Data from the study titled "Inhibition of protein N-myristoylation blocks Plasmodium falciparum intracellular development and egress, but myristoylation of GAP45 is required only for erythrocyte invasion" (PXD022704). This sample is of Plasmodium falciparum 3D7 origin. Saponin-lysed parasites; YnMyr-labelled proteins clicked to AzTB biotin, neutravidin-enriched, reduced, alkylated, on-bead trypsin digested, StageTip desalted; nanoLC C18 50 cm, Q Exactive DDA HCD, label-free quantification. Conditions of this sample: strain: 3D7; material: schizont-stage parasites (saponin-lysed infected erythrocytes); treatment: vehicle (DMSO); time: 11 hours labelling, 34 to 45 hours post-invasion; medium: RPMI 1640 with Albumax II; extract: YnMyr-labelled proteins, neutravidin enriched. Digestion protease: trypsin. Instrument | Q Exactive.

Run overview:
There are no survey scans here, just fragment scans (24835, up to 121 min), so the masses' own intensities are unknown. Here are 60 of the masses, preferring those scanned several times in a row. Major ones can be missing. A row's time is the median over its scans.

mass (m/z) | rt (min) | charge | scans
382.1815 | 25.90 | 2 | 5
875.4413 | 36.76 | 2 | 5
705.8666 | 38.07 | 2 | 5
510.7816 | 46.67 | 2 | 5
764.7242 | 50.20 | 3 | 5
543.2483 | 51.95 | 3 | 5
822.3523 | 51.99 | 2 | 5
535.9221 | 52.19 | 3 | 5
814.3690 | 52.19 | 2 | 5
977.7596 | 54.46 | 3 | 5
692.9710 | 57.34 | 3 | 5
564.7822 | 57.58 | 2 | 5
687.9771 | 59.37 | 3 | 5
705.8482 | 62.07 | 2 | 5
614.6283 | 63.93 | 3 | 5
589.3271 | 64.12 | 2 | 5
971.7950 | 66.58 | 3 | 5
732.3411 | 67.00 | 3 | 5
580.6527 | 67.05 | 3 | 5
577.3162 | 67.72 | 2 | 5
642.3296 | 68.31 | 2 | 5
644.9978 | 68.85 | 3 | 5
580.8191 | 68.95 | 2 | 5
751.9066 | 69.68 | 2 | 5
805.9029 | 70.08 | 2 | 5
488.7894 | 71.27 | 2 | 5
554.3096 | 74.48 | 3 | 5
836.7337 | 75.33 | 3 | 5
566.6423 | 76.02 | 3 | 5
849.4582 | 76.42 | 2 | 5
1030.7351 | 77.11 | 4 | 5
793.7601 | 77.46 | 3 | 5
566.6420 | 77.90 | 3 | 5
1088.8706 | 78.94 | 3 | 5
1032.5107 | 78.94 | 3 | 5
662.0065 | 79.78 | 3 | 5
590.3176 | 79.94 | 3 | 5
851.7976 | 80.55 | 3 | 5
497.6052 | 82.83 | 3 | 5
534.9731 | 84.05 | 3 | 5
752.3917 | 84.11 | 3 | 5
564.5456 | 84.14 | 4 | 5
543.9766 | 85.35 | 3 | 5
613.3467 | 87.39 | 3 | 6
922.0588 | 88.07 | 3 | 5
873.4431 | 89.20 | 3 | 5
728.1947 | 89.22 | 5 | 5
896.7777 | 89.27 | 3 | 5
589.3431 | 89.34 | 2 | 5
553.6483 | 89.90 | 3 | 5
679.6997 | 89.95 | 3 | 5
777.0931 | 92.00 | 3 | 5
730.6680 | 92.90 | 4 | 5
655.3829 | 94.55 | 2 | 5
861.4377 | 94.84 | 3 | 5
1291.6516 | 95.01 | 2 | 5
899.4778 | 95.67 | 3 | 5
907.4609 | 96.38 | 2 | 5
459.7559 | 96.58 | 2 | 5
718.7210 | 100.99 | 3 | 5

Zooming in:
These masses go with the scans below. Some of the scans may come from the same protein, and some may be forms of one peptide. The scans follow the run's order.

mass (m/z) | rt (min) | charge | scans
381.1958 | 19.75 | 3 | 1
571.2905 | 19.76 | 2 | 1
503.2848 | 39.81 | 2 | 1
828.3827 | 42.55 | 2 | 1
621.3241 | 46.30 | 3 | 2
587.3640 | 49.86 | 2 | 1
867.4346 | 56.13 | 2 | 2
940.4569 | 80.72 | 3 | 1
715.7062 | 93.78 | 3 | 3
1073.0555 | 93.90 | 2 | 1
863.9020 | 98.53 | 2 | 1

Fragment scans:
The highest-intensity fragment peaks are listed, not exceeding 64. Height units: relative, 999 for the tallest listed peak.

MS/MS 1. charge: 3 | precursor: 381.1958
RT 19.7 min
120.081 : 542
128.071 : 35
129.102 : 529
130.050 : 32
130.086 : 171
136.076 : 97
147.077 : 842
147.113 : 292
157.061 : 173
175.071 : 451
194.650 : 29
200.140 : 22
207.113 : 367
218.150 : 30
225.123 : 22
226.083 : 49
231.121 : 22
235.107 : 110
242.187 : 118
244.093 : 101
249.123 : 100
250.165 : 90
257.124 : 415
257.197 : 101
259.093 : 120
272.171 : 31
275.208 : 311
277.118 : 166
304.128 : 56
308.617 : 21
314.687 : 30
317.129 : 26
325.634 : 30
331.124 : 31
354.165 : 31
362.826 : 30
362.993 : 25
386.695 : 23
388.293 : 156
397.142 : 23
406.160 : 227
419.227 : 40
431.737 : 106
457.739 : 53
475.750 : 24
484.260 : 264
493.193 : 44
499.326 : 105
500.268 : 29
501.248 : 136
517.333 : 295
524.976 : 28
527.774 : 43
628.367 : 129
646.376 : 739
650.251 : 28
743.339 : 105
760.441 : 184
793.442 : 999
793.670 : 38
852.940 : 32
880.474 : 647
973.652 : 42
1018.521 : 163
Peak identities: {"imm(F)": 120.081, "y1-H2O": 129.102, "y1-NH3": 130.086, "a2": 147.077, "y1": 147.113, "b2-H2O": 157.061, "b2": 175.071, "y3++": 194.650, "int(SF-CO)": 207.113, "int(SF)": 235.107, "int(IK)": 242.187, "b3-H2O": 244.093, "int(FE-CO)": 249.123, "y4-H2O++": 250.165, "y2-H2O": 257.197, "int(EE)": 259.093, "y2": 275.208, "int(FE)": 277.118, "y5-H2O++": 314.687, "b4-H2O": 331.124, "y3": 388.293, "int(FEE)": 406.160, "y7-H2O++": 431.737, "y8-NH3++": 475.750, "y8++": 484.260, "int(SFEE)": 493.193, "y4-H2O": 499.326, "int(EEIK)": 500.268, "y4": 517.333, "y9++": 527.774, "y5-H2O": 628.367, "y5": 646.376, "y6": 793.442, "y7": 880.474}
Putative peptide: SSSSFEEIKK (99%)
Protein: 3-methyl-2-oxobutanoate dehydrogenase (2-methylpropanoyl-transferring) (PF3D7_0504600, Q8I0X1)

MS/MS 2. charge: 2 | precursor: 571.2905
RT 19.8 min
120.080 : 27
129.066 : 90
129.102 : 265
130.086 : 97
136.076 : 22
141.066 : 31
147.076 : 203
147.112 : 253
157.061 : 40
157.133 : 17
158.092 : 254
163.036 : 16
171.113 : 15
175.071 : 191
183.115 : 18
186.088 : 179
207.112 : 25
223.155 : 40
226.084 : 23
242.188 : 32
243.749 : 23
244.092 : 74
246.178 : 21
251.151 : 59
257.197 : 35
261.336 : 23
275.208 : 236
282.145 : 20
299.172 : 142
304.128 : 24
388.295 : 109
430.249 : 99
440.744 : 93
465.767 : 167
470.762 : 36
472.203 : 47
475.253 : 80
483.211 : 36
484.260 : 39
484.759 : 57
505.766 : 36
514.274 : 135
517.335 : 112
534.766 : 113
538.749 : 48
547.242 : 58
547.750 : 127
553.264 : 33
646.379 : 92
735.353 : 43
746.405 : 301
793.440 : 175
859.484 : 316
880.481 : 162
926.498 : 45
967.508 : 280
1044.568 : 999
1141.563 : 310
Same neutral mass as scan 1, in a different charge state and at about the same time. Shared peaks include scan 1's y1, y2, y3, y4, y5, y6, y7 and y8++.
Peak identities: {"imm(F)": 120.080, "y1-H2O": 129.102, "y1-NH3": 130.086, "a2": 147.076, "y1": 147.112, "b2-H2O": 157.061, "b2": 175.071, "b3-H2O": 244.092, "y2-H2O": 257.197, "y2": 275.208, "y3": 388.295, "y7++": 440.744, "y8-H2O++": 475.253, "y8++": 484.260, "y4": 517.335, "y5": 646.379, "y6": 793.440, "y7": 880.481, "y8": 967.508}
Putative peptide: SSSSFEEIKK (99%)
Protein: 3-methyl-2-oxobutanoate dehydrogenase (2-methylpropanoyl-transferring) (PF3D7_0504600, Q8I0X1)

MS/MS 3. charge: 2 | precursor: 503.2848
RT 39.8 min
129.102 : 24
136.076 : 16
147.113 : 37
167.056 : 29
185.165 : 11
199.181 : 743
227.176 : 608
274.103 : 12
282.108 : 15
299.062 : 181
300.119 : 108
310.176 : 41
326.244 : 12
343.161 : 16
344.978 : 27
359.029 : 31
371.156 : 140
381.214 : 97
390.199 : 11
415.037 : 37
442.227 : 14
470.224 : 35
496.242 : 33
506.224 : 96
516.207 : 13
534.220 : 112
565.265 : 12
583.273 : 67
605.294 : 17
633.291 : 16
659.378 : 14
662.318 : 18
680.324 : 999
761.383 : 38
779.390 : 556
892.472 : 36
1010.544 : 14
Peak identities: {"y1-H2O": 129.102, "imm(Y)": 136.076, "y1": 147.113, "a2": 199.181, "b2": 227.176, "int(SDA)": 274.103, "int(PSD-H2O)": 282.108, "int(PSD)": 300.119, "y2": 310.176, "b3": 326.244, "int(PSDA)": 371.156, "y3": 381.214, "y7++": 390.199, "y4": 496.242, "int(PSDAY)": 534.220, "y5-H2O": 565.265, "y5": 583.273, "y6-H2O": 662.318, "y6": 680.324, "y7-H2O": 761.383, "y7": 779.390, "y8": 892.472}
Putative peptide: IIVPSDAYK (99%)
Protein: 3-methyl-2-oxobutanoate dehydrogenase (2-methylpropanoyl-transferring) (PF3D7_0504600, Q8I0X1)

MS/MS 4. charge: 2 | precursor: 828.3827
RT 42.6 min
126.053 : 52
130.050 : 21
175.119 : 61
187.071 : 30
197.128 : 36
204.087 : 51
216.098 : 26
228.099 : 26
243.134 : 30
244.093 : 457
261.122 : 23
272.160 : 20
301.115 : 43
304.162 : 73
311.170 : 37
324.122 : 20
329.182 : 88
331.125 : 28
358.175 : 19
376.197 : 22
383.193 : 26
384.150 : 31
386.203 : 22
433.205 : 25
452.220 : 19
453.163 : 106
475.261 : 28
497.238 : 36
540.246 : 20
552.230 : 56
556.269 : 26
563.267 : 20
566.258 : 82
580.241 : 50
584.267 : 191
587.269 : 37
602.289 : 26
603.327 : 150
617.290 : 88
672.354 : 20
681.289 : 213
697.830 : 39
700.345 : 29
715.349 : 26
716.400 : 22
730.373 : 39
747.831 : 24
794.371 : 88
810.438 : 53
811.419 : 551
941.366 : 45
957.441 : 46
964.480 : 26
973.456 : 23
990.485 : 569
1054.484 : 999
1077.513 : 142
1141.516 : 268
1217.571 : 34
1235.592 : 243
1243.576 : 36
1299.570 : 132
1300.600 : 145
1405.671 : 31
Peak identities: {"y1": 175.119, "int(GE)": 187.071, "a3": 216.098, "int(EI)": 243.134, "b3": 244.093, "int(PY)": 261.122, "int(IGT)": 272.160, "y2": 304.162, "y3": 433.205, "b6-H2O": 497.238, "y4": 580.241, "b7-H2O": 584.267, "y5-CH4SO": 617.290, "y5": 681.289, "y12-H2O++": 697.830, "y6-CH4SO": 730.373, "y6": 794.371, "y7": 957.441, "y8-CH4SO": 990.485, "y8": 1054.484, "y9": 1141.516, "y11-CH4SO": 1235.592}
Putative peptide: GGEIGTSPYITM[+15.9949]EER (99%)
Protein: Hexose transporter 1 (HT1, Q7KWJ5)

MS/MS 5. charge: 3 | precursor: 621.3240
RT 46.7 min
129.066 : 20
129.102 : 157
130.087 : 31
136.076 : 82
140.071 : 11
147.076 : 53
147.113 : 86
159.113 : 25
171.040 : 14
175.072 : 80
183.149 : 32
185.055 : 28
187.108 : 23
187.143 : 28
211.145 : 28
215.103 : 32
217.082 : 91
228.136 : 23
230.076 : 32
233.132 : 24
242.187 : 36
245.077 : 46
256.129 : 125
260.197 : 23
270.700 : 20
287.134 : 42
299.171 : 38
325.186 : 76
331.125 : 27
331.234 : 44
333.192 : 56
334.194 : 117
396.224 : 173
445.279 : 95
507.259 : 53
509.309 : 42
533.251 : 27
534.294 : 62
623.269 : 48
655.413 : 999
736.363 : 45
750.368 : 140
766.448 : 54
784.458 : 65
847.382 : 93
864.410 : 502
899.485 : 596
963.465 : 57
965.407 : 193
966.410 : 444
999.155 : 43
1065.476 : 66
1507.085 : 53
Peak identities: {"y1-H2O": 129.102, "y1-NH3": 130.087, "imm(Y)": 136.076, "y1": 147.113, "int(PL-CO)": 183.149, "int(VD-CO)": 187.108, "int(PL)": 211.145, "int(VD)": 215.103, "int(TD)": 217.082, "int(LN)": 228.136, "int(DN)": 230.076, "b2": 242.187, "int(DE)": 245.077, "y2": 260.197, "int(LNA)": 299.171, "int(PLN)": 325.186, "int(TDN)": 331.125, "y3": 331.234, "int(PLNA)": 396.224, "y4": 445.279, "int(PLNAI)": 509.309, "b4": 534.294, "y6": 655.413, "b6": 750.368, "y7-H2O": 766.448, "y7": 784.458, "b7-NH3": 847.382, "b7": 864.410, "y8": 899.485}
Putative peptide: KIYETDNVDEPLNAIK (99%)
Protein: Hexose transporter 1 (HT1, Q7KWJ5)

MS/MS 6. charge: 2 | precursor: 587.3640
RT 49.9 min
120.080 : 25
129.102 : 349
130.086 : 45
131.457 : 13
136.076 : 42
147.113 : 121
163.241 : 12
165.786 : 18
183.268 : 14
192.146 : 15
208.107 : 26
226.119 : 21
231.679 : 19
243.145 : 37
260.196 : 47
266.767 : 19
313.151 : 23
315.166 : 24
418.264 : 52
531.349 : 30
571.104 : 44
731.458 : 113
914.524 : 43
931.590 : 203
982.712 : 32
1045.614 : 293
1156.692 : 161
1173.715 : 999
Peak identities: {"y1-H2O": 129.102, "y1-NH3": 130.086, "y1": 147.113, "b2-NH3": 226.119, "b2": 243.145, "y2": 260.196, "b3-NH3": 313.151, "int(NSL)": 315.166, "y4": 418.264, "y5": 531.349, "y7": 731.458, "b9": 914.524, "y9": 931.590, "y10": 1045.614, "parent": 1173.715}
Putative peptide: KNSLSLLSALK (99%)
Protein: Hexose transporter 1 (HT1, Q7KWJ5)

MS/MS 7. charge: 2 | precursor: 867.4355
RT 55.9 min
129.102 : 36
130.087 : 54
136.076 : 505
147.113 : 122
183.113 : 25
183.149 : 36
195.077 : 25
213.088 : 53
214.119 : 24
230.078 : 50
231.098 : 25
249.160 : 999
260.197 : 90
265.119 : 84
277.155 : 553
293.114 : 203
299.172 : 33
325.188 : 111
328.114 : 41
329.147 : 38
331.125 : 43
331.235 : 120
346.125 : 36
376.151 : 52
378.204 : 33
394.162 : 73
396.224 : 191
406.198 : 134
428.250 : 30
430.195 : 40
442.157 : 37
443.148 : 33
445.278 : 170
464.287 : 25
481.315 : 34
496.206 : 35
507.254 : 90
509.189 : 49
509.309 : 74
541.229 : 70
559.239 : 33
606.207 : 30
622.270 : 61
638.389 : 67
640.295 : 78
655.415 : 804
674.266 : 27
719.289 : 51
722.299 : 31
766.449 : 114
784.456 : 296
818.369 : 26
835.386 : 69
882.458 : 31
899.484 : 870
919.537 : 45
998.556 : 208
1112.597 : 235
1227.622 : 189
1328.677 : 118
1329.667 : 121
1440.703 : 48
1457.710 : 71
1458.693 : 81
Against scan 5, this peptide measures about 128.09 Da lighter. The peaks in common include scan 5's y1, y2, y3, y4, y6, y7 and y8. Shifted by that mass: scan 5's b4 to 406.198 (b3 here), b6 to 622.270 (b5 here).
Peak identities: {"y1-H2O": 129.102, "y1-NH3": 130.087, "imm(Y)": 136.076, "y1": 147.113, "int(ET-H2O)": 213.088, "int(NV)": 214.119, "int(DN)": 230.078, "int(ET)": 231.098, "a2": 249.160, "y2": 260.197, "int(YE-CO)": 265.119, "b2": 277.155, "int(YE)": 293.114, "int(LNA)": 299.172, "int(PLN)": 325.188, "int(ETD-H2O)": 328.114, "int(DNV)": 329.147, "int(TDN)": 331.125, "y3": 331.235, "int(ETD)": 346.125, "int(YET-H2O)": 376.151, "a3": 378.204, "int(YET)": 394.162, "int(PLNA)": 396.224, "b3": 406.198, "y4-NH3": 428.250, "int(TDNV)": 430.195, "y4": 445.278, "int(YETD)": 509.189, "int(PLNAI)": 509.309, "b5": 622.270, "y6-NH3": 638.389, "y6": 655.415, "b6-NH3": 719.289, "y7-H2O": 766.449, "y7": 784.456, "b7": 835.386, "y8-NH3": 882.458, "y8": 899.484, "y9": 998.556, "y10": 1112.597, "y11": 1227.622, "y12": 1328.677, "y13": 1457.710}
Putative peptide: IYETDNVDEPLNAIK (99%)
Protein: Hexose transporter 1 (HT1, Q7KWJ5)

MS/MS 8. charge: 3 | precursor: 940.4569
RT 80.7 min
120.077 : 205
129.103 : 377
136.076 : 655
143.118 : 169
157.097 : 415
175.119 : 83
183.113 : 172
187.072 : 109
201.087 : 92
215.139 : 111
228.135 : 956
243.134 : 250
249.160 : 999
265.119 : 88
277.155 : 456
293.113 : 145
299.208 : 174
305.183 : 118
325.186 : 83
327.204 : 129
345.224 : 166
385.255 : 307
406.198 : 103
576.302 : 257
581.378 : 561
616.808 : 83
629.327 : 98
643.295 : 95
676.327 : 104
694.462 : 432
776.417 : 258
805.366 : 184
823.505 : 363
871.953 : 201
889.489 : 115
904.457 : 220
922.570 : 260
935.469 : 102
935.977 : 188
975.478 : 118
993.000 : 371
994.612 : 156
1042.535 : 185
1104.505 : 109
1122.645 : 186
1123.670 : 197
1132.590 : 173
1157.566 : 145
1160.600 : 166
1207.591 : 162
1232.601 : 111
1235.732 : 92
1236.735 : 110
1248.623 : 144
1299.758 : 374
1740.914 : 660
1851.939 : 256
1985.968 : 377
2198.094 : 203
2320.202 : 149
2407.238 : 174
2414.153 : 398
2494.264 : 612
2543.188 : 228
Relative to scan 7, the neutral mass is about 1085.49 Da heavier. Shared peaks include scan 7's b2 and b3. Moved by the same mass: scan 7's y1 to 1232.601 (y11 here), y6 to 1740.914 (y16 here), y10 to 2198.094 (y20 here), y12 to 2414.153 (y22 here), y13 to 2543.188 (y23 here).
Peak identities: {"y1-H2O": 129.103, "imm(Y)": 136.076, "a2": 249.160, "b2": 277.155, "y3": 305.183, "int(PLN)": 325.186, "b3": 406.198, "y11++": 616.808, "y6": 676.327, "y7": 805.366, "y17++": 935.469, "y17++ iso1": 935.977, "y9": 975.478, "y18++": 993.000, "y19++": 1042.535, "y10": 1104.505, "y22++": 1207.591, "y11": 1232.601, "y16": 1740.914, "y17-H2O": 1851.939, "y20": 2198.094, "y22": 2414.153, "y23": 2543.188}
Putative peptide: IYETDNVDEPLNAIKEAVEQNESAK (99%)
Protein: Hexose transporter 1 (HT1, Q7KWJ5)

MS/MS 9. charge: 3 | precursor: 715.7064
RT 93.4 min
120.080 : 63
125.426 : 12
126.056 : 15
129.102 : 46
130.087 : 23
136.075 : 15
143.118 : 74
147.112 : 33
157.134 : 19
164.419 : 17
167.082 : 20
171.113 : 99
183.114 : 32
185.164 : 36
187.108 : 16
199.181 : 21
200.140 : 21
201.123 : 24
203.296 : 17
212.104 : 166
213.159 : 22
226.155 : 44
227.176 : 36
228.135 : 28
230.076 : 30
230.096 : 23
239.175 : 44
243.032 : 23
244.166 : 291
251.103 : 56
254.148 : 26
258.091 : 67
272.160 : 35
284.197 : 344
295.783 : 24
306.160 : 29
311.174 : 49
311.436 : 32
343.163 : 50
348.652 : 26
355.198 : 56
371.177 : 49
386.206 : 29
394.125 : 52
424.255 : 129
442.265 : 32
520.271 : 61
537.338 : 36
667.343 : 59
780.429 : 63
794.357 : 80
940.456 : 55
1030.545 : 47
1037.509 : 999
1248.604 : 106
Peak identities: {"imm(F)": 120.080, "y1-H2O": 129.102, "y1-NH3": 130.087, "a2": 143.118, "y1": 147.112, "b2": 171.113, "int(LS-H2O)": 183.114, "y3++": 187.108, "int(LL-CO)": 199.181, "int(IN-CO)": 200.140, "int(LS)": 201.123, "int(PN)": 212.104, "y2-H2O": 226.155, "int(LL)": 227.176, "int(IN)": 228.135, "int(ND)": 230.076, "int(PC[+57.0215]-CO)": 230.096, "y2": 244.166, "int(LSA-H2O)": 254.148, "int(PC[+57.0215])": 258.091, "int(LSA)": 272.160, "b3": 284.197, "int(IND)": 343.163, "y3-H2O": 355.198, "int(PC[+57.0215]L)": 371.177, "y4": 520.271, "b6-H2O": 537.338, "y5": 667.343, "y6": 780.429, "int(PC[+57.0215]LFFE)": 794.357, "y7": 940.456, "y8": 1037.509, "y10": 1248.604}
Putative peptide: GLLLSAINDPNPC[+57.0215]LFFEPK (99%)
Protein: 3-methyl-2-oxobutanoate dehydrogenase (2-methylpropanoyl-transferring) (PF3D7_0504600, Q8I0X1)

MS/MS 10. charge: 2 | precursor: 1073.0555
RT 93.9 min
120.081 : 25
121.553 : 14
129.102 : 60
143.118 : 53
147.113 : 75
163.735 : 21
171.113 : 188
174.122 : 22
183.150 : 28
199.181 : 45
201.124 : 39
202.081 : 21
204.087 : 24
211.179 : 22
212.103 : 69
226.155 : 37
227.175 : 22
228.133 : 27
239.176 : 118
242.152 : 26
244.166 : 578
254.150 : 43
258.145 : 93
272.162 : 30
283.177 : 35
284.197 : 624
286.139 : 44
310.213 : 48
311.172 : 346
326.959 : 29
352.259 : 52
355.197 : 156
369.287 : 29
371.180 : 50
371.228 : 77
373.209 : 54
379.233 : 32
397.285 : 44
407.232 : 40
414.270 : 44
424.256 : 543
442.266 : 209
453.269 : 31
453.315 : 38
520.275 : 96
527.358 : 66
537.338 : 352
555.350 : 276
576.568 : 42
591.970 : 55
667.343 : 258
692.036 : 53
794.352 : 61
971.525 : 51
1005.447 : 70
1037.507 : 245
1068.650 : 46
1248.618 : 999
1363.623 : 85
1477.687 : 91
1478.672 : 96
The same neutral mass as scan 9, at another charge and at about the same time. Shared peaks include scan 9's b2, b3, y1, y2, y4, y5, y8 and y10.
Peak identities: {"imm(F)": 120.081, "y1-H2O": 129.102, "a2": 143.118, "y1": 147.113, "b2": 171.113, "int(LL-CO)": 199.181, "int(LS)": 201.124, "int(PN)": 212.103, "y2-H2O": 226.155, "int(LL)": 227.175, "int(IN)": 228.133, "y2": 244.166, "int(LSA-H2O)": 254.150, "int(LSA)": 272.162, "b3": 284.197, "y3-H2O": 355.197, "a4": 369.287, "y3": 373.209, "b4": 397.285, "y4": 520.275, "a6": 527.358, "b6-H2O": 537.338, "b6": 555.350, "y5": 667.343, "int(PC[+57.0215]LFFE)": 794.352, "y8": 1037.507, "y10": 1248.618, "y11": 1363.623, "y12": 1477.687}
Putative peptide: GLLLSAINDPNPC[+57.0215]LFFEPK (99%)
Protein: 3-methyl-2-oxobutanoate dehydrogenase (2-methylpropanoyl-transferring) (PF3D7_0504600, Q8I0X1)

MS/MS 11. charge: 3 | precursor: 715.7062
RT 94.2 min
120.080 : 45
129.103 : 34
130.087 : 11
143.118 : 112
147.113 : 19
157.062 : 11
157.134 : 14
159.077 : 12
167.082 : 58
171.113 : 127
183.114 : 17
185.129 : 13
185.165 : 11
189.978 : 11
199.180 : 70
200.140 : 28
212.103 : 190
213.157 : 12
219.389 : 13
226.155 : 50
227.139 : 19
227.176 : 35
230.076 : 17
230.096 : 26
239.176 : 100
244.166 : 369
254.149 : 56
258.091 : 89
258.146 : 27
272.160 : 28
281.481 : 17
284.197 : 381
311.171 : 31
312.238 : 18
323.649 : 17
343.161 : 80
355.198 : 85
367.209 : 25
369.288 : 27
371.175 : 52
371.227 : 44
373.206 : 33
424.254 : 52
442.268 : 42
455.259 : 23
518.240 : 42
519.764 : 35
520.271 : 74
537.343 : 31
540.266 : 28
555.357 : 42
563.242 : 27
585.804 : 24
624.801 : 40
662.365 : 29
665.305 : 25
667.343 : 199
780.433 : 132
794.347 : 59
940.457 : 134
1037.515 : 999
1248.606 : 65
The same neutral mass as scan 10, in a different charge state and at about the same time. The peaks in common include scan 10's b6, y1, y2, y3, y4, y5, y8 and y10.
Peak identities: {"imm(F)": 120.080, "y1-H2O": 129.103, "y1-NH3": 130.087, "a2": 143.118, "y1": 147.113, "int(AI-CO)": 157.134, "int(SA)": 159.077, "b2": 171.113, "int(AI)": 185.129, "int(LL-CO)": 199.180, "int(PN)": 212.103, "y2-H2O": 226.155, "y2-NH3": 227.139, "int(LL)": 227.176, "int(ND)": 230.076, "int(PC[+57.0215]-CO)": 230.096, "y2": 244.166, "int(LSA-H2O)": 254.149, "int(PC[+57.0215])": 258.091, "int(LSA)": 272.160, "b3": 284.197, "int(IND)": 343.161, "y3-H2O": 355.198, "int(PC[+57.0215]L)": 371.175, "y3": 373.206, "int(PC[+57.0215]LF)": 518.240, "y4": 520.271, "b6-H2O": 537.343, "b6": 555.357, "y10++": 624.801, "y5": 667.343, "y6": 780.433, "int(PC[+57.0215]LFFE)": 794.347, "y7": 940.457, "y8": 1037.515, "y10": 1248.606}
Putative peptide: GLLLSAINDPNPC[+57.0215]LFFEPK (99%)
Protein: 3-methyl-2-oxobutanoate dehydrogenase (2-methylpropanoyl-transferring) (PF3D7_0504600, Q8I0X1)

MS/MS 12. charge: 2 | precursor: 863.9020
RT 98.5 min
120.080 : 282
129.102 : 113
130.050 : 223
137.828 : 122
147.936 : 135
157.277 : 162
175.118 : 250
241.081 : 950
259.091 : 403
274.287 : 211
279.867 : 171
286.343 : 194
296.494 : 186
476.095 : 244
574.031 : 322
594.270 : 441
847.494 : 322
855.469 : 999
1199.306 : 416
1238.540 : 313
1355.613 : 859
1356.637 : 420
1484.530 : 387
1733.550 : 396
Peak identities: {"imm(F)": 120.080, "b1": 130.050, "y1": 175.118, "b2-H2O": 241.081, "b2": 259.091, "y5": 594.270, "y11": 1355.613}
Putative peptide: [+42.0106]-SEIPMC[+57.0215]LFIAC[+57.0215]STR (70%)
Protein: V-type proton ATPase subunit C (PF3D7_0106100, Q8I280), if the peptide is right

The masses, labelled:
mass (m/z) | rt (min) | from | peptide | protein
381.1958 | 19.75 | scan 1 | SSSSFEEIKK | 3-methyl-2-oxobutanoate dehydrogenase (2-methylpropanoyl-transferring) (Q8I0X1)
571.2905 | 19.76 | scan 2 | SSSSFEEIKK | 3-methyl-2-oxobutanoate dehydrogenase (2-methylpropanoyl-transferring) (Q8I0X1)
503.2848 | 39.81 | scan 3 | IIVPSDAYK | 3-methyl-2-oxobutanoate dehydrogenase (2-methylpropanoyl-transferring) (Q8I0X1)
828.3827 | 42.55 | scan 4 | GGEIGTSPYITM[+15.9949]EER | HT1
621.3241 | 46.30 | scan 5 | KIYETDNVDEPLNAIK | HT1
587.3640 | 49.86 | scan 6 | KNSLSLLSALK | HT1
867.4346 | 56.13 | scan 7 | IYETDNVDEPLNAIK | HT1
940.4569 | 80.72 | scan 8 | IYETDNVDEPLNAIKEAVEQNESAK | HT1
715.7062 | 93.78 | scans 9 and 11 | GLLLSAINDPNPC[+57.0215]LFFEPK | 3-methyl-2-oxobutanoate dehydrogenase (2-methylpropanoyl-transferring) (Q8I0X1)
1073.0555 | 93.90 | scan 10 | GLLLSAINDPNPC[+57.0215]LFFEPK | 3-methyl-2-oxobutanoate dehydrogenase (2-methylpropanoyl-transferring) (Q8I0X1)
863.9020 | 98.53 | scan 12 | [+42.0106]-SEIPMC[+57.0215]LFIAC[+57.0215]STR (uncertain) | V-type proton ATPase subunit C (Q8I280), if the peptide is right

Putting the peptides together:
- Scans 1, 2, 3, 9, 10 and 11: 3 peptides of 3-methyl-2-oxobutanoate dehydrogenase (2-methylpropanoyl-transferring) (PF3D7_0504600, Q8I0X1). These scans cover residues 51-60, 202-210 and 213-231 of its 381 residues.
- Scans 4, 5, 6, 7 and 8: 5 peptides of Hexose transporter 1 (HT1, Q7KWJ5). These scans cover residues 251-287 and 481-495 of its 504 residues.